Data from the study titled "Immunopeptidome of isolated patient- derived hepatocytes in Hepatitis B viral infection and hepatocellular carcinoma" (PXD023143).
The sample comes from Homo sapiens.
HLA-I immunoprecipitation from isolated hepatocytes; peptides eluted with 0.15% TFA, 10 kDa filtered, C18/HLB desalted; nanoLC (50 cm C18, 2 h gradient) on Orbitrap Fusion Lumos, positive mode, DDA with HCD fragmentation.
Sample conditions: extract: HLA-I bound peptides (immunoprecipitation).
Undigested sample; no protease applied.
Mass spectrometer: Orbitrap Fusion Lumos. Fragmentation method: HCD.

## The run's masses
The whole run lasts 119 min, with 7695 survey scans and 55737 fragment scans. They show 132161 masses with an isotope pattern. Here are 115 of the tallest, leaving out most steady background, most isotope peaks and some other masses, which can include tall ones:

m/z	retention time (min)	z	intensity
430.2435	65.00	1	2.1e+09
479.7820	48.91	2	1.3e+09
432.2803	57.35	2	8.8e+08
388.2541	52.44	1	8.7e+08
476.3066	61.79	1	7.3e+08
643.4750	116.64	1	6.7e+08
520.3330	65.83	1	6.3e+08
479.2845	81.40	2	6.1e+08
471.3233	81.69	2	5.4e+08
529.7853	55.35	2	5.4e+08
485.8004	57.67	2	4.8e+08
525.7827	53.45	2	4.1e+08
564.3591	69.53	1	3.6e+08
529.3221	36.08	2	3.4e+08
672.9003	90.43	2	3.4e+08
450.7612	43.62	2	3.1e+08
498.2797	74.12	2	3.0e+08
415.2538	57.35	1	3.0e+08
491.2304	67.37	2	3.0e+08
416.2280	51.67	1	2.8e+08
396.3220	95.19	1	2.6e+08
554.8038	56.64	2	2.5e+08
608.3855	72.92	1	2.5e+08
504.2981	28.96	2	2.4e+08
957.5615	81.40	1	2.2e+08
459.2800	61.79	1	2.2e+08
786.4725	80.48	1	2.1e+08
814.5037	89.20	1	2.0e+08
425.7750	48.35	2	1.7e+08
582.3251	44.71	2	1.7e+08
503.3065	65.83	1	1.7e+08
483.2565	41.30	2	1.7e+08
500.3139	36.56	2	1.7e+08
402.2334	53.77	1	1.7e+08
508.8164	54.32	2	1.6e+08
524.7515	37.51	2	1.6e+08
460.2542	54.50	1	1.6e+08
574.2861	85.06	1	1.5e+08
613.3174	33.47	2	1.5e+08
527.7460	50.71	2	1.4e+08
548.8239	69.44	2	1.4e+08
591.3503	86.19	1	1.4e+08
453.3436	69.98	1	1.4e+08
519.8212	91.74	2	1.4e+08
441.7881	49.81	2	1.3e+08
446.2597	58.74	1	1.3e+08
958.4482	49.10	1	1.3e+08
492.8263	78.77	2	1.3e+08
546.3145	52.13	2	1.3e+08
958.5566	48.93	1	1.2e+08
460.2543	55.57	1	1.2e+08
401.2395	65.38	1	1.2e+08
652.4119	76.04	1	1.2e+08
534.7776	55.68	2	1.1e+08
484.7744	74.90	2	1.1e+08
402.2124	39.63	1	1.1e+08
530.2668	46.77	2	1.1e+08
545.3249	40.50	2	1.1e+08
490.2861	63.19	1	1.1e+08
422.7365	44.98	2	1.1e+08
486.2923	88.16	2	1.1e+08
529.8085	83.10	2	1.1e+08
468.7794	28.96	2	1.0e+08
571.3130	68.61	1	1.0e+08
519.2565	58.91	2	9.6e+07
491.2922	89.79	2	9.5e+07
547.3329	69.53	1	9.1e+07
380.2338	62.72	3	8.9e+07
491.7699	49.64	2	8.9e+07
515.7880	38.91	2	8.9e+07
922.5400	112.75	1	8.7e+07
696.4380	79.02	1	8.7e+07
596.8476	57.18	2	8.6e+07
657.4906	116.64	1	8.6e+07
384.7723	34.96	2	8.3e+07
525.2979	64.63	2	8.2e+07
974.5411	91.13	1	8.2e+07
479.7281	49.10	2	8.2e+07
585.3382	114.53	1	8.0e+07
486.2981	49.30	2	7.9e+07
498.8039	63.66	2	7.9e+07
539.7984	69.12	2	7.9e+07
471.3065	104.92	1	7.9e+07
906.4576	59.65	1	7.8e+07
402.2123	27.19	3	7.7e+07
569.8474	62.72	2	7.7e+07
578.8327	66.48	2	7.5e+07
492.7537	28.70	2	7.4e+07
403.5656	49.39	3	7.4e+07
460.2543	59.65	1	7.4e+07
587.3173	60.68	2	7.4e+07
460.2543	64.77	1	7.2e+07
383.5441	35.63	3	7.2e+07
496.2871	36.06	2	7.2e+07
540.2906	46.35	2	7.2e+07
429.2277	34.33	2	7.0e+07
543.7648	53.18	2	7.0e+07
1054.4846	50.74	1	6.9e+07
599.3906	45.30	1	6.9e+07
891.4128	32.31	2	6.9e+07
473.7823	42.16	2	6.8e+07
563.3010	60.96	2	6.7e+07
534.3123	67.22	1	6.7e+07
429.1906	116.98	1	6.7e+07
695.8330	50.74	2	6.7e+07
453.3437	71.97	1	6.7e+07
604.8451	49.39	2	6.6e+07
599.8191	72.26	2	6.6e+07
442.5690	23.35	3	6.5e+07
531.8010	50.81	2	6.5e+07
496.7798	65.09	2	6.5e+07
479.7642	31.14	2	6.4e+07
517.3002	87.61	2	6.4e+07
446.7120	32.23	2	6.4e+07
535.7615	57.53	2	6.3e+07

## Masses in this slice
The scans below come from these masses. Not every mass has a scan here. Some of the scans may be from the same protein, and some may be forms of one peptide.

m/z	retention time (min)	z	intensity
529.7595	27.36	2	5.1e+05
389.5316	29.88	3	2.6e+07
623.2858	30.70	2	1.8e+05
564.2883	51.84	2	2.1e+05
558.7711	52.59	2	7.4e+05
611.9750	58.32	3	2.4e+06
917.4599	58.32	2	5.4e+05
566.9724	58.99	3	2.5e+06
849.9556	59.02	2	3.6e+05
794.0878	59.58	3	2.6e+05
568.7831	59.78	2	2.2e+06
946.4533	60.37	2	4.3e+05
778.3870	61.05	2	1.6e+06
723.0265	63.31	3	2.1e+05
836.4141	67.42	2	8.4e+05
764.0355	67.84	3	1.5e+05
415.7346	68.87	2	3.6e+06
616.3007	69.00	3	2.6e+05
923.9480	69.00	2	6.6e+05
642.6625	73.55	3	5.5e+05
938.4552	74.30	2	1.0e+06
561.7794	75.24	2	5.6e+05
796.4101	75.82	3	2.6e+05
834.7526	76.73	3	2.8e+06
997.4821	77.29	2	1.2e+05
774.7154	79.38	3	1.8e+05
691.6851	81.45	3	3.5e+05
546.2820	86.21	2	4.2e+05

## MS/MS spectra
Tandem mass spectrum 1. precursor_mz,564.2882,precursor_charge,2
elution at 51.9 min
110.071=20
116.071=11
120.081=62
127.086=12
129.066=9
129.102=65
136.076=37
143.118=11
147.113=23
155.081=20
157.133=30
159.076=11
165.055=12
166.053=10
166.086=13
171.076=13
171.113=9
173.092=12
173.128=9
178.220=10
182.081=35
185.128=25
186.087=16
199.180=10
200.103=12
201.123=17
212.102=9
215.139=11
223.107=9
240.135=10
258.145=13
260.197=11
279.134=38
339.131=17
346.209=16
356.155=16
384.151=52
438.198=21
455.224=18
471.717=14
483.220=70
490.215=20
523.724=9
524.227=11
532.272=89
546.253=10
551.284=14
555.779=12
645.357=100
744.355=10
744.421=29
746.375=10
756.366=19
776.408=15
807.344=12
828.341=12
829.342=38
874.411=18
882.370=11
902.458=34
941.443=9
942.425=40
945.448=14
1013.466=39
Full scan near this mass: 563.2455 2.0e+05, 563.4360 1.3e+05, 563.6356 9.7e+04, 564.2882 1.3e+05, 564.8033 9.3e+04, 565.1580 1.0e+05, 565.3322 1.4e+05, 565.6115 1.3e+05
Identified fragments: y1+ +K (147.11) | y3+ +AQ (346.21) | y5+ +GE (532.27) | y6+ +L (645.36) | y7+ +V (744.42) | b4+ (384.15) | b5+ +V (483.22) | y1-H2O+ (129.10) | y2-NH3+ (258.15) | a2+ (171.08) | a4+ (356.16) | a5+ (455.22) | p-NH3++ (555.78)
What it could be:
* (pyro)-QSANVLGEAQK (prob. 0.99)
Protein: Immunoglobulin G-binding protein A (spa, P38507, Staphylococcus aureus), a common contaminant

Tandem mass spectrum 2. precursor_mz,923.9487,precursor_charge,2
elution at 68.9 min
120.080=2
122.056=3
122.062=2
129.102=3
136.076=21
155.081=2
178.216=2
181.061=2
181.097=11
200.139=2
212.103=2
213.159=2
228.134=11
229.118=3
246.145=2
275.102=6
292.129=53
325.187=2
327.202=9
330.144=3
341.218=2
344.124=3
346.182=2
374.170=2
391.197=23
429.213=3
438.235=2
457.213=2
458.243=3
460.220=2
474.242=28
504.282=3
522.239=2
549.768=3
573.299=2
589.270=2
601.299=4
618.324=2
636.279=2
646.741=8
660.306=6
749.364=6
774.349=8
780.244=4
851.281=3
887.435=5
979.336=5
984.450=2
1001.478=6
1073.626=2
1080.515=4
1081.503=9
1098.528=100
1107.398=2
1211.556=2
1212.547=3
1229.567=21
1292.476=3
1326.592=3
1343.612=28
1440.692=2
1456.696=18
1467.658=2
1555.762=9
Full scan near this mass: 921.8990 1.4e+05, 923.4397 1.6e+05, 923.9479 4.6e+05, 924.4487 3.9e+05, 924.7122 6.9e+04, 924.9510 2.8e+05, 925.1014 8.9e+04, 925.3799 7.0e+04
Identified fragments: y3+ +RNG (346.18) | y4+ +Q (474.24) | y5+ +D (589.27) | y6+ +A (660.31) | y7+ +N (774.35) | y8+ +L (887.44) | y9+ +N (1001.48) | y10+ +P (1098.53) | y10++ (549.77) | y11+ +M (1229.57) | y12+ +N (1343.61) | y13+ +L (1456.70) | y14+ +V (1555.76) | b2+ +YQ (292.13) | b3+ +V (391.20) | b4+ +L (504.28) | b5+ +N (618.32) | b6+ +M (749.36) | y4-NH3+ (457.21) | y9-NH3+ (984.45) | y10-H2O+ (1080.52) | y10-NH3+ (1081.50) | y11-H2O+ (1211.56) | y11-NH3+ (1212.55) | y12-NH3+ (1326.59) | b2-NH3+ (275.10) | b3-NH3+ (374.17) | b5-NH3+ (601.30) | QV-CO internal (200.14) | PN internal (212.10) | VL internal (213.16) | QV internal (228.13) | PNL internal (325.19) | VLN internal (327.20) | QVL internal (341.22) | VLNM internal (458.24) | Imm-Y (136.08)
What it could be:
* YQVLNMPNLNADQRNG (prob. 0.99)
Protein: Immunoglobulin G-binding protein A (spa, P38507, Staphylococcus aureus), a common contaminant

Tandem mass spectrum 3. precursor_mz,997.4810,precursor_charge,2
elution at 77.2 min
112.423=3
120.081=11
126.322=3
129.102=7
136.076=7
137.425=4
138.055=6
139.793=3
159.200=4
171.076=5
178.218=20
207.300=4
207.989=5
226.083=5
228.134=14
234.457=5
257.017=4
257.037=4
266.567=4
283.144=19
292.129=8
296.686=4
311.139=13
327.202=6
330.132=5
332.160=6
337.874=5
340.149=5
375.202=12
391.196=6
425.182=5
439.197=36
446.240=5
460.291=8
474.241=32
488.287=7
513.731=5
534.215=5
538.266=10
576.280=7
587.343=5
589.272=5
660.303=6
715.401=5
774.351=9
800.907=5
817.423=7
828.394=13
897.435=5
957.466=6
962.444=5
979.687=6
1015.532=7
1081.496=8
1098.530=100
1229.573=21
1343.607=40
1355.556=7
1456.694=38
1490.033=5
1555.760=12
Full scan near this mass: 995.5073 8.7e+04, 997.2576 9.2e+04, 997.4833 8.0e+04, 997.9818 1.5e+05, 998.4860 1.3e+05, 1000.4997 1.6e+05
Against scan 2, the neutral mass is about 147.06 Da heavier. Recurring here: scan 2's y5+, y6+, y7+, y10+, y11+, y12+, y13+ and y14+. Shifted by that mass: scan 2's b2+ to 439.20 (b3+ here), b3+ to 538.27 (b4+ here).
Identified fragments: y4+ (474.24) | y5+ +D (589.27) | y6+ +A (660.30) | y7+ +N (774.35) | y10+ +PNL (1098.53) | y11+ +M (1229.57) | y12+ +N (1343.61) | y13+ +L (1456.69) | y14+ +V (1555.76) | b2+ +FY (311.14) | b3+ +Q (439.20) | b4+ +V (538.27) | y10-NH3+ (1081.50) | a2+ (283.14) | QV internal (228.13) | YQ internal (292.13) | VLN internal (327.20) | YQV internal (391.20) | Imm-F (120.08) | Imm-Y (136.08)
What it could be:
* FYQVLNMPNLNADQRNG (prob. 0.99)
Protein: Immunoglobulin G-binding protein A (spa, P38507, Staphylococcus aureus), a common contaminant

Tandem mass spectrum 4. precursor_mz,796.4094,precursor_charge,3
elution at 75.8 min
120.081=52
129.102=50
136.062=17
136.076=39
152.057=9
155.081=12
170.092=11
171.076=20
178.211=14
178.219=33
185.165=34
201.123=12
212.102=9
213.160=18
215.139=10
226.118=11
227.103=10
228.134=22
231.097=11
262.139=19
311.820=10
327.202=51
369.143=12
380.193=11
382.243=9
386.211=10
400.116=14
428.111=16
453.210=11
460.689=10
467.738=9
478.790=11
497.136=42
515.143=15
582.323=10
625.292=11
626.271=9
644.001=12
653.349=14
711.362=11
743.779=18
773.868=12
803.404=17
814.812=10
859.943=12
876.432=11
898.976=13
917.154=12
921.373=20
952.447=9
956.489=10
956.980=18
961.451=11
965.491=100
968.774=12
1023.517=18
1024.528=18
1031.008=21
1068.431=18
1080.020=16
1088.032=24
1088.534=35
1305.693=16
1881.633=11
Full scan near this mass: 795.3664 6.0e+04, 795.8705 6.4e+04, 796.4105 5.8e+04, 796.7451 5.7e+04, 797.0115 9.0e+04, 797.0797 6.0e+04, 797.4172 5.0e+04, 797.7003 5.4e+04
Identified fragments: y2+ +KD (262.14) | y11+ (1305.69) | y11++ (653.35) | y14++ +NAD (803.40) | y15++ +L (859.94) | y17++ +PN (965.49) | y18++ +M (1031.01) | y19++ +N (1088.03) | b2+ +VL (213.16) | b3+ +N (327.20) | y17-H2O++ (956.49) | y17-NH3++ (956.98) | a2+ (185.17) | PNLNAD internal (625.29) | Imm-F (120.08) | y19++ iso1 (1088.53)
What it could be:
* VLNMPNLNADQRNGFIQSLKD (prob. 0.90)
Protein: Immunoglobulin G-binding protein A (spa, P38507, Staphylococcus aureus), a common contaminant

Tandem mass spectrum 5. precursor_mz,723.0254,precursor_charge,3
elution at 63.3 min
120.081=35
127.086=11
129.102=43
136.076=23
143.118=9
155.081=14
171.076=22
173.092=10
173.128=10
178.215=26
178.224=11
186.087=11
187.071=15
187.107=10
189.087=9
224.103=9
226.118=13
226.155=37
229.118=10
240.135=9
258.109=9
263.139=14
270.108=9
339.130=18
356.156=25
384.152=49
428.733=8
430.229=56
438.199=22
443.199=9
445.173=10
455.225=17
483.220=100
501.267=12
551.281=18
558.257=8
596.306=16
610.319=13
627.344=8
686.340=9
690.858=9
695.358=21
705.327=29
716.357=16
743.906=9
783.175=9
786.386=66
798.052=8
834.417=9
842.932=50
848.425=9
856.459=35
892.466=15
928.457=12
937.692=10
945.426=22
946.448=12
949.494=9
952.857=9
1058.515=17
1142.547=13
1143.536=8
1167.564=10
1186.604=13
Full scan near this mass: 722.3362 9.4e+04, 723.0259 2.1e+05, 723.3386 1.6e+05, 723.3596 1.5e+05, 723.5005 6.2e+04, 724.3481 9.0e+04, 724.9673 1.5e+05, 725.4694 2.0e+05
Relative to scan 1, this peptide measures about 1039.49 Da heavier. Recurring here: that scan's b4+ and b5+. Moved by the same mass: scan 1's y1+ to 1186.60 (y11+ here).
Identified fragments: y4+ (430.23) | y5+ +A (501.27) | y7+ +SQ (716.36) | y9+ +ND (945.43) | y10+ +L (1058.52) | y11+ +K (1186.60) | y15++ (786.39) | y16++ +L (842.93) | y17++ +V (892.47) | y18++ +N (949.49) | b3+ +(pyro)-QSA (270.11) | b4+ +N (384.15) | b5+ +V (483.22) | b6+ +L (596.31) | y2-H2O+ (187.07) | y16-NH3++ (834.42) | a2+ (171.08) | a4+ (356.16) | a5+ (455.23) | AN internal (186.09) | PK internal (226.16) | GEA internal (258.11)
What it could be:
* (pyro)-QSANVLGEAQKLNDSQAPKAD (prob. 0.99)
Protein: Immunoglobulin G-binding protein A (spa, P38507, Staphylococcus aureus), a common contaminant

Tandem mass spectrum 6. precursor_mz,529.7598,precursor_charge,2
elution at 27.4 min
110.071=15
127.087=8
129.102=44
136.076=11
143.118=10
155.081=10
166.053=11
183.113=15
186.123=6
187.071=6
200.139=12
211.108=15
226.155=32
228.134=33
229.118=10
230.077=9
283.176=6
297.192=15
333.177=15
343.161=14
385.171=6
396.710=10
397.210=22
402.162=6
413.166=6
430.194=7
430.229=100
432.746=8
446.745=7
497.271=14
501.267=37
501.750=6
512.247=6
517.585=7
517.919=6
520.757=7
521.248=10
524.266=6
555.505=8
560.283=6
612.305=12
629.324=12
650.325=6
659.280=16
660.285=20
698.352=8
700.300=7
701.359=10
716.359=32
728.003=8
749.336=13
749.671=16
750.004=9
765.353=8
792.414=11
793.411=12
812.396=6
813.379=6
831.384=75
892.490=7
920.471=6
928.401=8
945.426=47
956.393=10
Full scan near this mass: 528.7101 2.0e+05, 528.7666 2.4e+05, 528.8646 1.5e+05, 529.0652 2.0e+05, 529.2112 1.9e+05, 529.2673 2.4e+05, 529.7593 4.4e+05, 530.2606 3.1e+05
Compared with scan 5, this peptide measures about 1108.55 Da lighter. The peaks in common include that scan's y4+, y5+, y7+ and y9+.
Identified fragments: y3+ +KAD (333.18) | y4+ +P (430.23) | y5+ +A (501.27) | y6+ +Q (629.32) | y7+ +S (716.36) | y8+ +D (831.38) | y9+ +N (945.43) | b2+ +LN (228.13) | b3+ +D (343.16) | b4+ +S (430.19) | y2-H2O+ (187.07) | y6-NH3+ (612.31) | y7-H2O+ (698.35) | y8-H2O+ (813.38) | y9-NH3+ (928.40) | b2-NH3+ (211.11) | b4-NH3+ (413.17) | a2+ (200.14) | p-H2O++ (520.76) | p-NH3++ (521.25) | PK internal (226.16) | ND internal (230.08) | APK internal (297.19) | DSQA internal (402.16)
What it could be:
* LNDSQAPKAD (prob. 0.99)
Protein: Immunoglobulin G-binding protein A (spa, P38507, Staphylococcus aureus), a common contaminant

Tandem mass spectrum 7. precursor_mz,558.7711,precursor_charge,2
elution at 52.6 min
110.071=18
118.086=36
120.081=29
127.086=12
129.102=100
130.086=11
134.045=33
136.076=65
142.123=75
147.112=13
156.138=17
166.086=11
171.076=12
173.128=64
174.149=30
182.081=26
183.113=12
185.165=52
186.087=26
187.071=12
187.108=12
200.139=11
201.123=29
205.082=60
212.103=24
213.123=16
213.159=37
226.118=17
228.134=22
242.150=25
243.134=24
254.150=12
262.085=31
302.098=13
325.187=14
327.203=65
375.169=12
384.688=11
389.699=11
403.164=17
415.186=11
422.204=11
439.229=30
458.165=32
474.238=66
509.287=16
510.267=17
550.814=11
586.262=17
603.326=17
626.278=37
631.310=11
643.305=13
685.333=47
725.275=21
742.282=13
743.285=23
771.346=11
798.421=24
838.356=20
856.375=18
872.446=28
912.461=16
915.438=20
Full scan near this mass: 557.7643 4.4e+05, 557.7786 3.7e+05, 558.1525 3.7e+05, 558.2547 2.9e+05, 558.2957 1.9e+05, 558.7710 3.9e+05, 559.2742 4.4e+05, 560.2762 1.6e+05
Identified fragments: y1+ +D (134.05) | y2+ +A (205.08) | y6+ (643.31) | b2+ +VL (213.16) | b3+ +N (327.20) | b4+ +M(ox) (474.24) | b6+ +PN (685.33) | b7+ +L (798.42) | b8+ +N (912.46) | y2-H2O+ (187.07) | y3-NH3+ (302.10) | y4-NH3+ (415.19) | y6-NH3+ (626.28) | a2+ (185.17) | PNL internal (325.19) | LNM(ox) internal (375.17) | PNLN internal (439.23) | PNLNA internal (510.27)
What it could be:
* VLNM(ox)PNLNAD (prob. 0.99)
Protein: Immunoglobulin G-binding protein A (spa, P38507, Staphylococcus aureus), a common contaminant

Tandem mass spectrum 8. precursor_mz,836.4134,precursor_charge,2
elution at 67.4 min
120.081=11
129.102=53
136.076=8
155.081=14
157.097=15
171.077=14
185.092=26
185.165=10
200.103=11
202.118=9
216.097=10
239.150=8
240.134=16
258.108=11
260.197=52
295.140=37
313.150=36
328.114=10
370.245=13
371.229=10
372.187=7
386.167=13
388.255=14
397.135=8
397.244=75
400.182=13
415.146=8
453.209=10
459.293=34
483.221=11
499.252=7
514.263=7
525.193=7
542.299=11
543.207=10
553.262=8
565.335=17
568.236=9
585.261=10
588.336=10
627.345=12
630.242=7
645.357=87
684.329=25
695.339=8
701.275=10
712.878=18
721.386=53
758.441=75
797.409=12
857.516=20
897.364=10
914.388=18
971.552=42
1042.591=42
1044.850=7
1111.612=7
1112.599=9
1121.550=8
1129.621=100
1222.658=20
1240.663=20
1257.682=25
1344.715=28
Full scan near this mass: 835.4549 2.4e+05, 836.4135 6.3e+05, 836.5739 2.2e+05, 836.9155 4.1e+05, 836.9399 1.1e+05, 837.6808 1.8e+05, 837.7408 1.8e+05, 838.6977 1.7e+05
Identified fragments: y2+ +KL (260.20) | y3+ +Q (388.26) | y4+ +A (459.29) | y5+ +E (588.34) | y6+ +G (645.36) | y7+ +L (758.44) | y8+ +V (857.52) | y9+ +N (971.55) | y10+ +A (1042.59) | y11+ +S (1129.62) | y12+ +Q (1257.68) | y13+ +S (1344.72) | y14++ +P (721.39) | b3+ +DDP (328.11) | b4+ +S (415.15) | b5+ +Q (543.21) | b6+ +S (630.24) | b7+ +A (701.28) | b9+ +NV (914.39) | y3-H2O+ (370.25) | y3-NH3+ (371.23) | y6-H2O+ (627.35) | y11-H2O+ (1111.61) | y11-NH3+ (1112.60) | y12-NH3+ (1240.66) | y14-NH3++ (712.88) | b4-H2O+ (397.14) | b5-H2O+ (525.19) | b9-NH3+ (897.36) | PS-CO internal (157.10) | PS internal (185.09) | AQ internal (200.10) | SQ internal (216.10) | GEA internal (258.11) | PSQ-H2O internal (295.14) | PSQ internal (313.15) | SANV internal (372.19) | GEAQ internal (386.17) | PSQS internal (400.18) | PSQSAN internal (585.26)
What it could be:
* DDPSQSANVLGEAQKL (prob. 0.99)
Protein: Immunoglobulin G-binding protein A (spa, P38507, Staphylococcus aureus), a common contaminant

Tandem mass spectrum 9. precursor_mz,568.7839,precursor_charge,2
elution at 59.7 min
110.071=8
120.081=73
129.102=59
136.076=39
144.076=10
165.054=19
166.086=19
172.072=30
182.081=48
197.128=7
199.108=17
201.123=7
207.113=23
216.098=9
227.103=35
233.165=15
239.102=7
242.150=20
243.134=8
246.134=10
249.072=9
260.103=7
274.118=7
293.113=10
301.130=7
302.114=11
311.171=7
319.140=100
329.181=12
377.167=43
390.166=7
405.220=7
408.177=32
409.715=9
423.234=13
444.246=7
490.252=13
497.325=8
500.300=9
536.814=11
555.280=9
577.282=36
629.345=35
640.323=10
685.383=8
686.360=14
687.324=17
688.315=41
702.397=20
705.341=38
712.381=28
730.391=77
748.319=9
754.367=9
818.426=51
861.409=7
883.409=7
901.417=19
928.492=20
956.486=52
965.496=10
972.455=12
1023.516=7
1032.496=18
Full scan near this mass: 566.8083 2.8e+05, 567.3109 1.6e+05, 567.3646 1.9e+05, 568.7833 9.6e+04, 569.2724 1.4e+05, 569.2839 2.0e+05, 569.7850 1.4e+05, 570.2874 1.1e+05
Identified fragments: y2+ +DD (249.07) | y3+ +K (377.17) | y4+ +L (490.25) | y5+ +S (577.28) | y6+ +Q (705.34) | y7+ +I (818.43) | y7++ (409.72) | y8+ +F (965.50) | b2+ +NG (172.07) | b3+ +F (319.14) | y6-H2O+ (687.32) | y6-NH3+ (688.32) | b3-H2O+ (301.13) | b3-NH3+ (302.11) | a2+ (144.08) | IQS-H2O internal (311.17) | IQS internal (329.18) | SLKD internal (444.25) | Imm-F (120.08)
What it could be:
* NGFIQSLKDD (prob. 0.99)
Protein: Immunoglobulin G-binding protein A (spa, P38507, Staphylococcus aureus), a common contaminant

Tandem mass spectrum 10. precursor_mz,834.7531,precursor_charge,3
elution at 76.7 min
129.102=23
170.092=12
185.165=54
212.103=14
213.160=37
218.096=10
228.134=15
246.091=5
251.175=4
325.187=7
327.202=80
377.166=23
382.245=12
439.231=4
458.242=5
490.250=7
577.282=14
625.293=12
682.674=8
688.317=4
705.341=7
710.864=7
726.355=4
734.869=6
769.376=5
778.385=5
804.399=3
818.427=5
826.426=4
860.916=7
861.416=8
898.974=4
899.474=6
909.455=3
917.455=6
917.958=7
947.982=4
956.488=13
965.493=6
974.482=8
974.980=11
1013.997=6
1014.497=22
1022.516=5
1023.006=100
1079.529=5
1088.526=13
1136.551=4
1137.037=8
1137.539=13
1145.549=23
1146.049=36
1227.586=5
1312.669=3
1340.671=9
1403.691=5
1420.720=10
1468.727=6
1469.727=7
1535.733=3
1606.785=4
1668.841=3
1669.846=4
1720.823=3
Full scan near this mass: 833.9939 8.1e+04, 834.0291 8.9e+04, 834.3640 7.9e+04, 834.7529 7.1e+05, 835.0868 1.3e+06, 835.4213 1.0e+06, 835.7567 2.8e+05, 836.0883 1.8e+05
Against scan 4, the neutral mass is about 115.03 Da heavier. The peaks in common include that scan's b2+ and b3+. Moved by the same mass, divided by the ion's charge: scan 4's y2+ to 377.17 (y3+ here), y11+ to 1420.72 (y12+ here), y11++ to 710.86 (y12++ here), y14++ to 860.92 (y15++ here), y15++ to 917.46 (y16++ here).
Identified fragments: y3+ +KDD (377.17) | y4+ +L (490.25) | y5+ +S (577.28) | y6+ +Q (705.34) | y7+ +I (818.43) | y8+ +F (965.49) | y9+ +G (1022.52) | y10+ +N (1136.55) | y12+ +QR (1420.72) | y12++ (710.86) | y13+ +D (1535.73) | y14+ +A (1606.79) | y15+ +N (1720.82) | y15++ (860.92) | y16++ +L (917.46) | y17++ +N (974.48) | y18++ +P (1023.01) | y19++ +M (1088.53) | y20++ +N (1145.55) | b2+ +VL (213.16) | b3+ +N (327.20) | b4+ +M (458.24) | b14++ (769.38) | y6-NH3+ (688.32) | y12-NH3+ (1403.69) | y18-H2O++ (1014.00) | y18-NH3++ (1014.50) | y19-H2O++ (1079.53) | y20-NH3++ (1137.04) | a2+ (185.17) | PN internal (212.10) | NM-CO internal (218.10) | LN internal (228.13) | NM internal (246.09) | PNL internal (325.19) | PNLN internal (439.23) | PNLNAD internal (625.29) | y15++ iso1 (861.42) | y16++ iso1 (917.96) | y17++ iso1 (974.98) | y20-NH3++ iso1 (1137.54) | y20++ iso1 (1146.05)
What it could be:
* VLNMPNLNADQRNGFIQSLKDD (prob. 0.99)
Protein: Immunoglobulin G-binding protein A (spa, P38507, Staphylococcus aureus), a common contaminant

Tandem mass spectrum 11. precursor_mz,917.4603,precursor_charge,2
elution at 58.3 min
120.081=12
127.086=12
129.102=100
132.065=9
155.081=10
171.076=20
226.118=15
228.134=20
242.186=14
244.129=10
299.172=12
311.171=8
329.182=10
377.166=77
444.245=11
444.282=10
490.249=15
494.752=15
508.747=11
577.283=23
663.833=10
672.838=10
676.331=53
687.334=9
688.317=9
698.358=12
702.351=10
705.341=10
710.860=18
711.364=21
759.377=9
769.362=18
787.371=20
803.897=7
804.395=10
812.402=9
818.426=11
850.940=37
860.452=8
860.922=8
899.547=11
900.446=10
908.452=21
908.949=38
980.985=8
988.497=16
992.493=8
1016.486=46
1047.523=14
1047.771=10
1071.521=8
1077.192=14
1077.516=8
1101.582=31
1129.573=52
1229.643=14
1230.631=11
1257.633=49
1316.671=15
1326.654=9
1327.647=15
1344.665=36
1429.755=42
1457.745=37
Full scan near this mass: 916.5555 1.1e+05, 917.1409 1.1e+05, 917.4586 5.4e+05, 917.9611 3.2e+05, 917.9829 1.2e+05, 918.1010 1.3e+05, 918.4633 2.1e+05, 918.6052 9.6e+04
Against scan 10, this peptide measures about 668.33 Da lighter. Recurring here: that scan's y3+, y4+, y5+, y6+, y7+, y12++ and y15++.
Identified fragments: y3+ +KDD (377.17) | y4+ +L (490.25) | y5+ +S (577.28) | y6+ +Q (705.34) | y7+ +I (818.43) | y12++ (710.86) | y14++ +AD (803.90) | y15++ +N (860.92) | b2+ +LN (228.13) | b3+ +A (299.17) | b6+ +DQR (698.36) | b7+ +N (812.40) | b9+ +GF (1016.49) | b9++ (508.75) | b10+ +I (1129.57) | b11+ +Q (1257.63) | b12+ +S (1344.67) | b12++ (672.84) | b13+ +L (1457.75) | b15++ +KD (850.94) | y6-H2O+ (687.33) | y6-NH3+ (688.32) | y12-NH3++ (702.35) | y13-H2O++ (759.38) | b12-H2O+ (1326.65) | b12-NH3+ (1327.65) | b12-H2O++ (663.83) | a9+ (988.50) | a10+ (1101.58) | a11+ (1229.64) | a12+ (1316.67) | a13+ (1429.76) | p-H2O++ (908.45) | p-NH3++ (908.95) | LK internal (242.19) | KD internal (244.13) | IQS-H2O internal (311.17) | IQS internal (329.18) | SLKD internal (444.25) | Imm-F (120.08) | y12++ iso1 (711.36) | y14++ iso1 (804.40)
What it could be:
* LNADQRNGFIQSLKDD (prob. 0.99)
Protein: Immunoglobulin G-binding protein A (spa, P38507, Staphylococcus aureus), a common contaminant

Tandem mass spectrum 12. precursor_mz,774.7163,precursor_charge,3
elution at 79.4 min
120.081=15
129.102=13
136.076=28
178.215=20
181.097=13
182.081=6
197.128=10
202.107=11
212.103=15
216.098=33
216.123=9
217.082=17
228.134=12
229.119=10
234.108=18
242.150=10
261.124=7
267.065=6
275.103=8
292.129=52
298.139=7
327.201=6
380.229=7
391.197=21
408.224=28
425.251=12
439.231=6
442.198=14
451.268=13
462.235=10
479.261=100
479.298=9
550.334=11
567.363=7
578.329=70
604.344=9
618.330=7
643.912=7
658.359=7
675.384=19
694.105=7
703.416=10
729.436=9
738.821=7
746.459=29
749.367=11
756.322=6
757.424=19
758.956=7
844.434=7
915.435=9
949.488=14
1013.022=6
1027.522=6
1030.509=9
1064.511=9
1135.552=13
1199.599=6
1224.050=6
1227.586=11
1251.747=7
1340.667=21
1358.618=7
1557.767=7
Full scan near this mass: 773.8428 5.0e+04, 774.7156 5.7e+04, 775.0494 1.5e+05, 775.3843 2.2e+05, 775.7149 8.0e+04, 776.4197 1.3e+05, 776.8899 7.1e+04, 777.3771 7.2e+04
Relative to scan 2, the neutral mass is about 475.24 Da heavier. Shared peaks include that scan's b2+, b3+, b5+ and b6+. Moved by the same mass: that scan's y4+ to 949.49 (y8+ here), y5+ to 1064.51 (y9+ here), y6+ to 1135.55 (y10+ here).
Identified fragments: y2+ +QS (234.11) | y8+ (949.49) | y9+ +D (1064.51) | y10+ +A (1135.55) | b2+ +YQ (292.13) | b3+ +V (391.20) | b5+ +LN (618.33) | b6+ +M (749.37) | y2-H2O+ (216.10) | y2-NH3+ (217.08) | b2-NH3+ (275.10) | VLN internal (327.20) | PNLN internal (439.23) | Imm-F (120.08) | Imm-Y (136.08)
What it could be:
* YQVLNMPNLNADQRNGFIQS (prob. 0.90)
Protein: Immunoglobulin G-binding protein A (spa, P38507, Staphylococcus aureus), a common contaminant

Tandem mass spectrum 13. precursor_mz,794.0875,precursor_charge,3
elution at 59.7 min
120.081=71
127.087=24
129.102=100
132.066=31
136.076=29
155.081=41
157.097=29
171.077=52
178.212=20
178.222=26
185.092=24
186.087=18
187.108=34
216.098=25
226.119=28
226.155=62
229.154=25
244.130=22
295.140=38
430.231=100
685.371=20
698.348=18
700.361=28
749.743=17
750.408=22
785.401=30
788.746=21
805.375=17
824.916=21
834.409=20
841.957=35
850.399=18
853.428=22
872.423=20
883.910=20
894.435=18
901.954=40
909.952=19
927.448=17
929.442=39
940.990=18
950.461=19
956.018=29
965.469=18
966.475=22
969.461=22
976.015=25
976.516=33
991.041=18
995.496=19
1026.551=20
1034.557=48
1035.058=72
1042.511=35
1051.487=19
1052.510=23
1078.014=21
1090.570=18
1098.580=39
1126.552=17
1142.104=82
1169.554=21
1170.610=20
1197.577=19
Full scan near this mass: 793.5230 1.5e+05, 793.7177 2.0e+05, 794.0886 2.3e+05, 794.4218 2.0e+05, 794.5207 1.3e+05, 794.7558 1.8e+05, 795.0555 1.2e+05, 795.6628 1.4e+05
Identified fragments: y4+ (430.23) | y7+ +AQA (700.36) | y9+ +ND (929.44) | y10+ +L (1042.51) | y11+ +K (1170.61) | y13++ +AK (685.37) | y16++ +LAE (841.96) | y19++ +ANL (991.04) | y20++ +S (1034.56) | y21++ +Q (1098.58) | y22++ +S (1142.10) | b2+ +PS (185.09) | b7+ (698.35) | b19++ (976.02) | b3-H2O+ (295.14) | a2+ (157.10) | b19++ iso1 (976.52) | y20++ iso1 (1035.06)
What it could be:
* PSQSANLLAEAKKLNDAQAPKAD (prob. 0.99)
Protein: Immunoglobulin G-binding protein A (spa, P38507, Staphylococcus aureus), a common contaminant

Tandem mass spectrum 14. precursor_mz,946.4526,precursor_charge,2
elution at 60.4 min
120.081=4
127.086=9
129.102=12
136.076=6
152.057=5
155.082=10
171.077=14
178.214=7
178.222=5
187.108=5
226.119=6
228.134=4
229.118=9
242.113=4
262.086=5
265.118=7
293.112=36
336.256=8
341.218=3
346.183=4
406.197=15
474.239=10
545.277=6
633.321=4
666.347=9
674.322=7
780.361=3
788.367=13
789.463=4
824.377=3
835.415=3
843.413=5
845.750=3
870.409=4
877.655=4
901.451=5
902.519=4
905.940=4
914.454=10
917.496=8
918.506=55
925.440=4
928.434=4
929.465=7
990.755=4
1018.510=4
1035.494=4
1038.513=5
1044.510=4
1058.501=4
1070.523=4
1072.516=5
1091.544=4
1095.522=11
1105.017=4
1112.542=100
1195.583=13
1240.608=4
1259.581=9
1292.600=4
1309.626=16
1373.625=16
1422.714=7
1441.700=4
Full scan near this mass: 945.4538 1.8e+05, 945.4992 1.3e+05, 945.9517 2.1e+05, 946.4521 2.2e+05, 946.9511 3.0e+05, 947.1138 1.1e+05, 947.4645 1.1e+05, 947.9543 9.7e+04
Identified fragments: y4+ (545.28) | y5+ +E (674.32) | y6+ +N (788.37) | y7+ +L (901.45) | y9+ +PN (1112.54) | y10+ +M(ox) (1259.58) | y11+ +N (1373.63) | b2+ +YE (293.11) | b3+ +I (406.20) | b5+ +LN (633.32) | b6+ +M(ox) (780.36) | y9-NH3+ (1095.52) | y10-CH4SO+ (1195.58) | y11-CH4SO+ (1309.63) | y12-CH4SO+ (1422.71) | a2+ (265.12) | p-CH4SO++ (914.45) | LN internal (228.13) | NM(ox) internal (262.09) | ILN internal (341.22) | Imm-Y (136.08)
What it could be:
* YEILNM(ox)PNLNEEQRN-(amid) (prob. 0.99)
Protein: Immunoglobulin G-binding protein A (spa, P38507, Staphylococcus aureus), a common contaminant

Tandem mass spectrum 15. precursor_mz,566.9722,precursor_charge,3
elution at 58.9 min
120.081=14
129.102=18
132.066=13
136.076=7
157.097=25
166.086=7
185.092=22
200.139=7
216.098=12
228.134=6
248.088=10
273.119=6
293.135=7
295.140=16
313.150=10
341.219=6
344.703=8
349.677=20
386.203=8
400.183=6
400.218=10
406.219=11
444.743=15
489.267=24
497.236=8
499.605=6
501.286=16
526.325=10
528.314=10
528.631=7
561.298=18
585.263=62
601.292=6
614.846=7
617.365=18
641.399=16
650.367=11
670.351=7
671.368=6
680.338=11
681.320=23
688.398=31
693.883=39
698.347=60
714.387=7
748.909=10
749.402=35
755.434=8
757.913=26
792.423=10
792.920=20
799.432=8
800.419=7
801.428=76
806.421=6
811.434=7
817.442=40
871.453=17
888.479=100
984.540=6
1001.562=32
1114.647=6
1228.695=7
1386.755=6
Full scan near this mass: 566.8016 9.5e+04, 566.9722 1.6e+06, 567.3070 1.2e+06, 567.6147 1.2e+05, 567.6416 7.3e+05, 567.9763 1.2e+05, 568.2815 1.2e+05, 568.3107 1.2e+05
Compared with scan 13, this peptide measures about 681.35 Da lighter. The peaks in common include scan 13's b2+ and b7+. Shifted by that mass, divided by the ion's charge: that scan's y11+ to 489.27 (y4+ here), y13++ to 344.70 (y6++ here), y16++ to 501.29 (y9++ here), y19++ to 650.37 (y12++ here), y20++ to 693.88 (y13++ here).
Identified fragments: y2+ +ND (248.09) | y4+ +KL (489.27) | y5+ +K (617.37) | y6+ +A (688.40) | y6++ (344.70) | y7+ +E (817.44) | y8+ +A (888.48) | y8++ (444.74) | y9+ +L (1001.56) | y9++ (501.29) | y10+ +L (1114.65) | y11+ +N (1228.70) | y11++ (614.85) | y12++ +A (650.37) | y13+ +S (1386.76) | y13++ (693.88) | y14++ +Q (757.91) | y15++ +S (801.43) | b2+ +PS (185.09) | b3+ +Q (313.15) | b4+ +S (400.18) | b6+ +AN (585.26) | b7+ +L (698.35) | b8+ +L (811.43) | y6-NH3+ (671.37) | y7-H2O+ (799.43) | y7-NH3+ (800.42) | y7-H2O++ (400.22) | y8-NH3+ (871.45) | y9-NH3+ (984.54) | y14-H2O++ (748.91) | y14-NH3++ (749.40) | y15-H2O++ (792.42) | y15-NH3++ (792.92) | b3-H2O+ (295.14) | b7-H2O+ (680.34) | b7-NH3+ (681.32) | a2+ (157.10) | a7+ (670.35) | p-NH3+++ (561.30) | AK internal (200.14) | SQ internal (216.10) | NL internal (228.13) | SAN internal (273.12) | NLL internal (341.22) | SANL internal (386.20)
What it could be:
* PSQSANLLAEAKKLND (prob. 0.99)
Protein: Immunoglobulin G-binding protein A (spa, P38507, Staphylococcus aureus), a common contaminant

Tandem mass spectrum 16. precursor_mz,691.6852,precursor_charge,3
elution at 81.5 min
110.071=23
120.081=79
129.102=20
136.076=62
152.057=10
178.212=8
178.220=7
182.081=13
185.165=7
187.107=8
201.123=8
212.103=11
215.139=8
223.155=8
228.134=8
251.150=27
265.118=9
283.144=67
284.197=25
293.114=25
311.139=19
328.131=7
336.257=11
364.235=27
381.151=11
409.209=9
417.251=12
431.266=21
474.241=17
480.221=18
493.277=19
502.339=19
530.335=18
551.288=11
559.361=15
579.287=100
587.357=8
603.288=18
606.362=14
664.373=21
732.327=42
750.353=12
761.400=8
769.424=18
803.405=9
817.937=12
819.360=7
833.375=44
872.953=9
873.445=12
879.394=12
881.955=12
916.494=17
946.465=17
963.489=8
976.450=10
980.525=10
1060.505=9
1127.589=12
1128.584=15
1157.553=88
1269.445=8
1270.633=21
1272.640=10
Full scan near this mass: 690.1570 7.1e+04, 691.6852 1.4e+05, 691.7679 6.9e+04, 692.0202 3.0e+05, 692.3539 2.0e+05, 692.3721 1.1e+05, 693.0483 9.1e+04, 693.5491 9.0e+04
Identified fragments: y4+ (474.24) | y5+ +E (603.29) | y6+ +E (732.33) | y7+ +T (833.38) | y8+ +L (946.47) | y9+ +N (1060.51) | y10+ +P (1157.55) | y10++ (579.29) | y11+ +L (1270.63) | y15++ (881.96) | y16++ +Y (963.49) | b2+ +FY (311.14) | b6+ (803.41) | b7+ +L (916.49) | b9+ +PN (1127.59) | y15-H2O++ (872.95) | y15-NH3++ (873.45) | a2+ (283.14) | PN internal (212.10) | LT internal (215.14) | LH-CO internal (223.16) | NL internal (228.13) | LH internal (251.15) | YE-CO internal (265.12) | YE internal (293.11) | ILH internal (364.24) | EILH internal (493.28) | Imm-H (110.07) | Imm-F (120.08) | Imm-Y (136.08) | b9+ iso1 (1128.58)
What it could be:
* FYEILHLPNLTEEQRNG (prob. 0.99)
Protein: Immunoglobulin G-binding protein A (spa, P38507, Staphylococcus aureus), a common contaminant

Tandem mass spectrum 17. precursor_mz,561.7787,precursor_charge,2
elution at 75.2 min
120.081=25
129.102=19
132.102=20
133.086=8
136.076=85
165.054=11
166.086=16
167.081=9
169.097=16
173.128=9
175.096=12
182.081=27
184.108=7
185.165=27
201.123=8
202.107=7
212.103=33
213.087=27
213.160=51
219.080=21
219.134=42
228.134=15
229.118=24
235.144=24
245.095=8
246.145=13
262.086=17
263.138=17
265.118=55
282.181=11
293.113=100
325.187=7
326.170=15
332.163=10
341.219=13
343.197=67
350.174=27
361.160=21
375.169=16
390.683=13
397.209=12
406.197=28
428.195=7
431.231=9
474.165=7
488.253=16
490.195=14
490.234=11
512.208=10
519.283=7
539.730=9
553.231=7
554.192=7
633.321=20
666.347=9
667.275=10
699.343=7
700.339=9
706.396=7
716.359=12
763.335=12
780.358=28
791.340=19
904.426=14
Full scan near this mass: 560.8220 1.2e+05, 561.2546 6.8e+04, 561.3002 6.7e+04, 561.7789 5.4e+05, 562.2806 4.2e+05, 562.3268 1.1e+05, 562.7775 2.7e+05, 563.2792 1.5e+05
Relative to scan 14, the neutral mass is about 769.35 Da lighter. Recurring here: that scan's b2+, b3+, b5+ and b6+. Moved by the same mass: that scan's y7+ to 132.10 (y1+ here), y9+ to 343.20 (y3+ here), y10+ to 490.23 (y4+ here).
Identified fragments: y1+ +L (132.10) | y2+ +N (246.15) | y3+ +P (343.20) | y4+ +M(ox) (490.23) | b2+ +YE (293.11) | b3+ +I (406.20) | b4+ +L (519.28) | b5+ +N (633.32) | b6+ +M(ox) (780.36) | y2-H2O+ (228.13) | y2-NH3+ (229.12) | y3-H2O+ (325.19) | y3-NH3+ (326.17) | y6-NH3+ (700.34) | b6-CH4SO+ (716.36) | b6-NH3+ (763.34) | a2+ (265.12) | ILN internal (341.22) | LNM(ox) internal (375.17) | ILNM(ox) internal (488.25) | Imm-Y (136.08)
What it could be:
* YEILNM(ox)PNL (prob. 0.99)
Protein: Immunoglobulin G-binding protein A (spa, P38507, Staphylococcus aureus), a common contaminant

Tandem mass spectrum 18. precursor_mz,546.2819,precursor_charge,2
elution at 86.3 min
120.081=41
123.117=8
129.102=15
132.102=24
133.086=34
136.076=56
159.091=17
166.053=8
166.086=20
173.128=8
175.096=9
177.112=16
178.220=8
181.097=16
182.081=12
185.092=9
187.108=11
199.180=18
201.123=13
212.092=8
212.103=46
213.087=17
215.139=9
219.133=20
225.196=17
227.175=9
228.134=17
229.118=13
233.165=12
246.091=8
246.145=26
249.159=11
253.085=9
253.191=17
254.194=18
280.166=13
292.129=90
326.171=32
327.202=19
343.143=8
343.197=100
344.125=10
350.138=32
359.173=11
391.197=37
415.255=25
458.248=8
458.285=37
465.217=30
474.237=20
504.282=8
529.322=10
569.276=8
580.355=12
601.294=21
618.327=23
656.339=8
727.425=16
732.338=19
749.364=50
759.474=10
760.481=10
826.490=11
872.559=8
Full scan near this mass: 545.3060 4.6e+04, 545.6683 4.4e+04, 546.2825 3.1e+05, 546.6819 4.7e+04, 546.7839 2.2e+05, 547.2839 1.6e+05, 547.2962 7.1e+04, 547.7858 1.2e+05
Relative to scan 2, the neutral mass is about 755.33 Da lighter. Recurring here: that scan's b2+, b3+, b4+, b5+ and b6+. Shifted by that mass: that scan's y8+ to 132.10 (y1+ here), y9+ to 246.15 (y2+ here), y10+ to 343.20 (y3+ here), y11+ to 474.24 (y4+ here).
Identified fragments: y1+ +L (132.10) | y2+ +N (246.15) | y3+ +P (343.20) | y4+ +M (474.24) | b2+ +YQ (292.13) | b3+ +V (391.20) | b4+ +L (504.28) | b5+ +N (618.33) | b6+ +M (749.36) | y2-H2O+ (228.13) | y2-NH3+ (229.12) | y3-NH3+ (326.17) | b5-NH3+ (601.29) | b6-NH3+ (732.34) | PN internal (212.10) | NM internal (246.09) | VLN internal (327.20) | NMP internal (343.14) | LNM internal (359.17) | Imm-Y (136.08)
What it could be:
* YQVLNMPNL (prob. 0.99)
Protein: Immunoglobulin G-binding protein A (spa, P38507, Staphylococcus aureus), a common contaminant

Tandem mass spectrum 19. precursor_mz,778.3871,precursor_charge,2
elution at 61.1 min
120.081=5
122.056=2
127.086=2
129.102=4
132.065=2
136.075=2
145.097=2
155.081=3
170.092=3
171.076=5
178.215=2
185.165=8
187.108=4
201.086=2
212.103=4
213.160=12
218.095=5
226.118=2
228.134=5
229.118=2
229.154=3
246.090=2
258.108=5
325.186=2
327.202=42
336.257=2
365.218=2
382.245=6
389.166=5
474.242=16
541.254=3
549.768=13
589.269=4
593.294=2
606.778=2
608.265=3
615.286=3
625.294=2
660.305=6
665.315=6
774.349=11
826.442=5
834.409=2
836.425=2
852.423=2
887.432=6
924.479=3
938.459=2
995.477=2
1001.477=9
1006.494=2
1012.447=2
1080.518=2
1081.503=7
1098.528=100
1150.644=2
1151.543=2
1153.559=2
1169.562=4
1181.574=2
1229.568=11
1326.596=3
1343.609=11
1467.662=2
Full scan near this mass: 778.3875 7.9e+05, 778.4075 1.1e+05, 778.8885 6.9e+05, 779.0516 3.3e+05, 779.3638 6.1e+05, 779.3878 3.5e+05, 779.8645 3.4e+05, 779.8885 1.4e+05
Compared with scan 2, the neutral mass is about 291.12 Da lighter. Shared peaks include scan 2's y6+, y7+, y8+, y9+, y10+, y10++, y11+ and y12+. Shifted by that mass: scan 2's b4+ to 213.16 (b2+ here), b5+ to 327.20 (b3+ here).
Identified fragments: y4+ (474.24) | y5+ +D (589.27) | y6+ +A (660.31) | y7+ +N (774.35) | y8+ +L (887.43) | y9+ +N (1001.48) | y10+ +P (1098.53) | y10++ (549.77) | y11+ +M (1229.57) | y11++ (615.29) | y12+ +N (1343.61) | b2+ +VL (213.16) | b3+ +N (327.20) | y10-H2O+ (1080.52) | y10-NH3+ (1081.50) | y10-NH3++ (541.25) | y11-NH3++ (606.78) | y12-NH3+ (1326.60) | a2+ (185.17) | PN internal (212.10) | NM-CO internal (218.10) | LN internal (228.13) | NM internal (246.09) | PNL internal (325.19) | PNLNAD internal (625.29)
What it could be:
* VLNMPNLNADQRNG (prob. 0.99)
Protein: Immunoglobulin G-binding protein A (spa, P38507, Staphylococcus aureus), a common contaminant

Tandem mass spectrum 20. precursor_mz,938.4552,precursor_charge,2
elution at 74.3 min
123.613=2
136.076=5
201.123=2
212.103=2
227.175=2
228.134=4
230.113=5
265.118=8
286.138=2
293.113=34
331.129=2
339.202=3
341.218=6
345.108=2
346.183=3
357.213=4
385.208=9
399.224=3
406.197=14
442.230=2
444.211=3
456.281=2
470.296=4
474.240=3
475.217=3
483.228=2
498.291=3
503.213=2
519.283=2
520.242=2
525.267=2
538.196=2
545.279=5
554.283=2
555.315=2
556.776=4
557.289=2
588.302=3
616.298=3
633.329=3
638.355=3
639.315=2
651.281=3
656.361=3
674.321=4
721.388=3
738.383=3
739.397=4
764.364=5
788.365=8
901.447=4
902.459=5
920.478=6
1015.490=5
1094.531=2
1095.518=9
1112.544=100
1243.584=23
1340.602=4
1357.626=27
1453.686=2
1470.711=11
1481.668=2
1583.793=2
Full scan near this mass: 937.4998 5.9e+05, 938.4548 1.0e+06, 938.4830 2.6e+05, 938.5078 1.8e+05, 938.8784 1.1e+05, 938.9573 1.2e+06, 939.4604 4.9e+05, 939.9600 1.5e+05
Against scan 14, this peptide measures about 15.99 Da lighter. Shared peaks include that scan's b2+, b3+, b5+, y4+, y5+, y6+, y7+ and y9+. Moved by the same mass: that scan's b6+ to 764.36, y10+ to 1243.58, y11+ to 1357.63.
Identified fragments: y4+ (545.28) | y5+ +E (674.32) | y6+ +N (788.37) | y7+ +L (901.45) | y8+ +N (1015.49) | y9+ +P (1112.54) | y9++ (556.78) | y10+ +M (1243.58) | y11+ +N (1357.63) | y12+ +L (1470.71) | y13+ +I (1583.79) | b2+ +YE (293.11) | b3+ +I (406.20) | b4+ +L (519.28) | b5+ +N (633.33) | b6+ +M (764.36) | y9-H2O+ (1094.53) | y9-NH3+ (1095.52) | y11-NH3+ (1340.60) | y12-NH3+ (1453.69) | b5-NH3+ (616.30) | a2+ (265.12) | PN internal (212.10) | IL internal (227.18) | LN internal (228.13) | ILN internal (341.22) | Imm-Y (136.08)
What it could be:
* YEILNMPNLNEEQRN-(amid) (prob. 0.99)
Protein: Immunoglobulin G-binding protein A (spa, P38507, Staphylococcus aureus), a common contaminant

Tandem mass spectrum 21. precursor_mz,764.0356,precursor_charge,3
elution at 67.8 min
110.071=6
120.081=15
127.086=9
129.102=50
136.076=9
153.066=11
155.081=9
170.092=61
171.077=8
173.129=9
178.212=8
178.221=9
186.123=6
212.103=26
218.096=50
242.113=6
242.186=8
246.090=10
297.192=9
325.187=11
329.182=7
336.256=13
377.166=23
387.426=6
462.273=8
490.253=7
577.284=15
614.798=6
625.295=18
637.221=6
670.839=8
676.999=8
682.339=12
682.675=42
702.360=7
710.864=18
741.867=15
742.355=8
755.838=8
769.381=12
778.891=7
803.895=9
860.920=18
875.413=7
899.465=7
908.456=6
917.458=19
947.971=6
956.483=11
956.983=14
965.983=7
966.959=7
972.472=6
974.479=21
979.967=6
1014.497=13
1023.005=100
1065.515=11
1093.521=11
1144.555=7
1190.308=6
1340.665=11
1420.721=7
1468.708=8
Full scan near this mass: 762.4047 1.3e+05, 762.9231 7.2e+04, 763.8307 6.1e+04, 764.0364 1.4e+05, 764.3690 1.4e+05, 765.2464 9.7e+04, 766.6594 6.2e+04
Compared with scan 10, the neutral mass is about 212.15 Da lighter. Shared peaks include that scan's y4+, y5+, y12+, y12++, y15++, y16++, y17++ and y18++. Moved by the same mass: scan 10's b4+ to 246.09 (b2+ here).
Identified fragments: y3+ +KDD (377.17) | y4+ +L (490.25) | y5+ +S (577.28) | y12+ (1420.72) | y12++ (710.86) | y14++ +AD (803.90) | y15++ +N (860.92) | y16++ +L (917.46) | y17++ +N (974.48) | y18++ +P (1023.01) | y18+++ (682.34) | b2+ +NM (246.09) | y16-H2O++ (908.46) | y18-NH3++ (1014.50) | a2+ (218.10) | PNL internal (325.19) | IQS internal (329.18) | PNLNAD internal (625.30) | Imm-F (120.08)
What it could be:
* NMPNLNADQRNGFIQSLKDD (prob. 0.90)
Protein: Immunoglobulin G-binding protein A (spa, P38507, Staphylococcus aureus), a common contaminant

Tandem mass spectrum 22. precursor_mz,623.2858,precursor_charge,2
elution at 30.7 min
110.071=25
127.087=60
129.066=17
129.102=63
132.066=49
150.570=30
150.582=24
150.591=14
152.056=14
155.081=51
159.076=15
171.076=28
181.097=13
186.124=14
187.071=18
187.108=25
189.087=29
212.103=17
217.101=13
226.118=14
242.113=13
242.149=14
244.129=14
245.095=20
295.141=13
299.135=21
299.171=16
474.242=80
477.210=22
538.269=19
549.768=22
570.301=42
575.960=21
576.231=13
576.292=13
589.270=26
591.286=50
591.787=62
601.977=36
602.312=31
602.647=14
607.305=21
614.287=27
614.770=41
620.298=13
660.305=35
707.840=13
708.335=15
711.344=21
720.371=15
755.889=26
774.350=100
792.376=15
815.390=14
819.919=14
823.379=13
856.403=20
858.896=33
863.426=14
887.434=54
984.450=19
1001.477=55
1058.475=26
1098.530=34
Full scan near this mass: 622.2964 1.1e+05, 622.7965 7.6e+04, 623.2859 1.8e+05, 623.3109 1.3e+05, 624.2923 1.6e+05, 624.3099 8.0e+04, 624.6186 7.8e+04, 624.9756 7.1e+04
Against scan 19, the neutral mass is about 310.20 Da lighter. Recurring here: that scan's y4+, y5+, y6+, y7+, y8+, y9+, y10+ and y10++.
Identified fragments: y4+ (474.24) | y5+ +D (589.27) | y5++ (295.14) | y6+ +A (660.31) | y7+ +N (774.35) | y8+ +L (887.43) | y9+ +N (1001.48) | y10+ +P (1098.53) | y10++ (549.77) | b2+ +M(ox)P (245.10) | y9-NH3+ (984.45) | b2-CH4SO+ (181.10) | b7-CH4SO+ (708.34) | a2+ (217.10) | p-CH4SO++ (591.29) | p-H2O++ (614.29) | p-NH3++ (614.77) | LNA internal (299.17) | p-CH4SO++ iso1 (591.79)
What it could be:
* M(ox)PNLNADQRNG (prob. 0.99)
Protein: Immunoglobulin G-binding protein A (spa, P38507, Staphylococcus aureus), a common contaminant

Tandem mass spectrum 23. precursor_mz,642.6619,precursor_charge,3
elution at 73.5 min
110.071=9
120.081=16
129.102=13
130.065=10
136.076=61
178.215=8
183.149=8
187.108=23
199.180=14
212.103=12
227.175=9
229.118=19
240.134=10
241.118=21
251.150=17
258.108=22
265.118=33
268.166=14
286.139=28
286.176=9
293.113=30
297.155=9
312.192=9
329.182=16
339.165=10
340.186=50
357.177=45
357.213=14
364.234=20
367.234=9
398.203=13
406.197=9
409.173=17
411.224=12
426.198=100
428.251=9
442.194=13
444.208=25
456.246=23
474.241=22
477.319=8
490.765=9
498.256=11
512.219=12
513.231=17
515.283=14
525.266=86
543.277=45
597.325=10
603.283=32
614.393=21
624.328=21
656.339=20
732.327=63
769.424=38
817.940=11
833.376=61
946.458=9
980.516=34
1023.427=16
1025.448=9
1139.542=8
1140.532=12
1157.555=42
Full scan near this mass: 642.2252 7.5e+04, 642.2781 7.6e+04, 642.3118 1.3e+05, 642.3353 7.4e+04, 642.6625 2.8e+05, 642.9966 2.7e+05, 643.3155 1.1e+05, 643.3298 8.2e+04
Against scan 16, the neutral mass is about 147.07 Da lighter. The peaks in common include scan 16's y4+, y5+, y6+, y7+, y8+ and y10+. Moved by the same mass: that scan's b6+ to 656.34 (b5+ here), b7+ to 769.42 (b6+ here), b9+ to 980.52 (b8+ here).
Identified fragments: y4+ (474.24) | y5+ +E (603.28) | y6+ +E (732.33) | y7+ +T (833.38) | y8+ +L (946.46) | y10+ +PN (1157.56) | b2+ +YE (293.11) | b3+ +I (406.20) | b5+ +LH (656.34) | b6+ +L (769.42) | b8+ +PN (980.52) | b8++ (490.77) | y10-H2O+ (1139.54) | y10-NH3+ (1140.53) | a2+ (265.12) | NLT internal (329.18) | ILH internal (364.23) | ILHL internal (477.32) | Imm-H (110.07) | Imm-Y (136.08)
What it could be:
* YEILHLPNLTEEQRNG (prob. 0.99)
Protein: Immunoglobulin G-binding protein A (spa, P38507, Staphylococcus aureus), a common contaminant

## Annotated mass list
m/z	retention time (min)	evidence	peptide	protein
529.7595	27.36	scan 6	LNDSQAPKAD	spa of Staphylococcus aureus, a contaminant
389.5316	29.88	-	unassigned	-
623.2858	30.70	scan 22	M(ox)PNLNADQRNG	spa of Staphylococcus aureus, a contaminant
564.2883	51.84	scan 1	(pyro)-QSANVLGEAQK	spa of Staphylococcus aureus, a contaminant
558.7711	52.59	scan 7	VLNM(ox)PNLNAD	spa of Staphylococcus aureus, a contaminant
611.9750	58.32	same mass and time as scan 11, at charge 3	LNADQRNGFIQSLKDD	spa of Staphylococcus aureus, a contaminant
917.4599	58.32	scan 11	LNADQRNGFIQSLKDD	spa of Staphylococcus aureus, a contaminant
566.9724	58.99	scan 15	PSQSANLLAEAKKLND	spa of Staphylococcus aureus, a contaminant
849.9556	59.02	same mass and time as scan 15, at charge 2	PSQSANLLAEAKKLND	spa of Staphylococcus aureus, a contaminant
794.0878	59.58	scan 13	PSQSANLLAEAKKLNDAQAPKAD	spa of Staphylococcus aureus, a contaminant
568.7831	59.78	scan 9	NGFIQSLKDD	spa of Staphylococcus aureus, a contaminant
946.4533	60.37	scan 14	YEILNM(ox)PNLNEEQRN-(amid)	spa of Staphylococcus aureus, a contaminant
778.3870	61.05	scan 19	VLNMPNLNADQRNG	spa of Staphylococcus aureus, a contaminant
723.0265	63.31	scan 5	(pyro)-QSANVLGEAQKLNDSQAPKAD	spa of Staphylococcus aureus, a contaminant
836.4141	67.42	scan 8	DDPSQSANVLGEAQKL	spa of Staphylococcus aureus, a contaminant
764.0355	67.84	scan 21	NMPNLNADQRNGFIQSLKDD	spa of Staphylococcus aureus, a contaminant
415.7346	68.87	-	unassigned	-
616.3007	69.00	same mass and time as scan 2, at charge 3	YQVLNMPNLNADQRNG	spa of Staphylococcus aureus, a contaminant
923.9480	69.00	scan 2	YQVLNMPNLNADQRNG	spa of Staphylococcus aureus, a contaminant
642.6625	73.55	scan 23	YEILHLPNLTEEQRNG	spa of Staphylococcus aureus, a contaminant
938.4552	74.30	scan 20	YEILNMPNLNEEQRN-(amid)	spa of Staphylococcus aureus, a contaminant
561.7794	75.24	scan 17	YEILNM(ox)PNL	spa of Staphylococcus aureus, a contaminant
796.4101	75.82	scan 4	VLNMPNLNADQRNGFIQSLKD	spa of Staphylococcus aureus, a contaminant
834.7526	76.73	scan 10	VLNMPNLNADQRNGFIQSLKDD	spa of Staphylococcus aureus, a contaminant
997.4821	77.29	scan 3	FYQVLNMPNLNADQRNG	spa of Staphylococcus aureus, a contaminant
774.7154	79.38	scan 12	YQVLNMPNLNADQRNGFIQS	spa of Staphylococcus aureus, a contaminant
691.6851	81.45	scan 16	FYEILHLPNLTEEQRNG	spa of Staphylococcus aureus, a contaminant
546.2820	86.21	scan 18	YQVLNMPNL	spa of Staphylococcus aureus, a contaminant

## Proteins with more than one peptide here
- Scans 1, 2, 3, 4, 5, 6, 7, 8, 9, 10, 11, 12, 13, 14, 15, 16, 17, 18, 19, 20, 21, 22 and 23: 22 peptides of Immunoglobulin G-binding protein A (spa, P38507, Staphylococcus aureus), a common contaminant. These scans cover residues 47-94, 109-123, 249-271 and 282-298 of its 508 residues.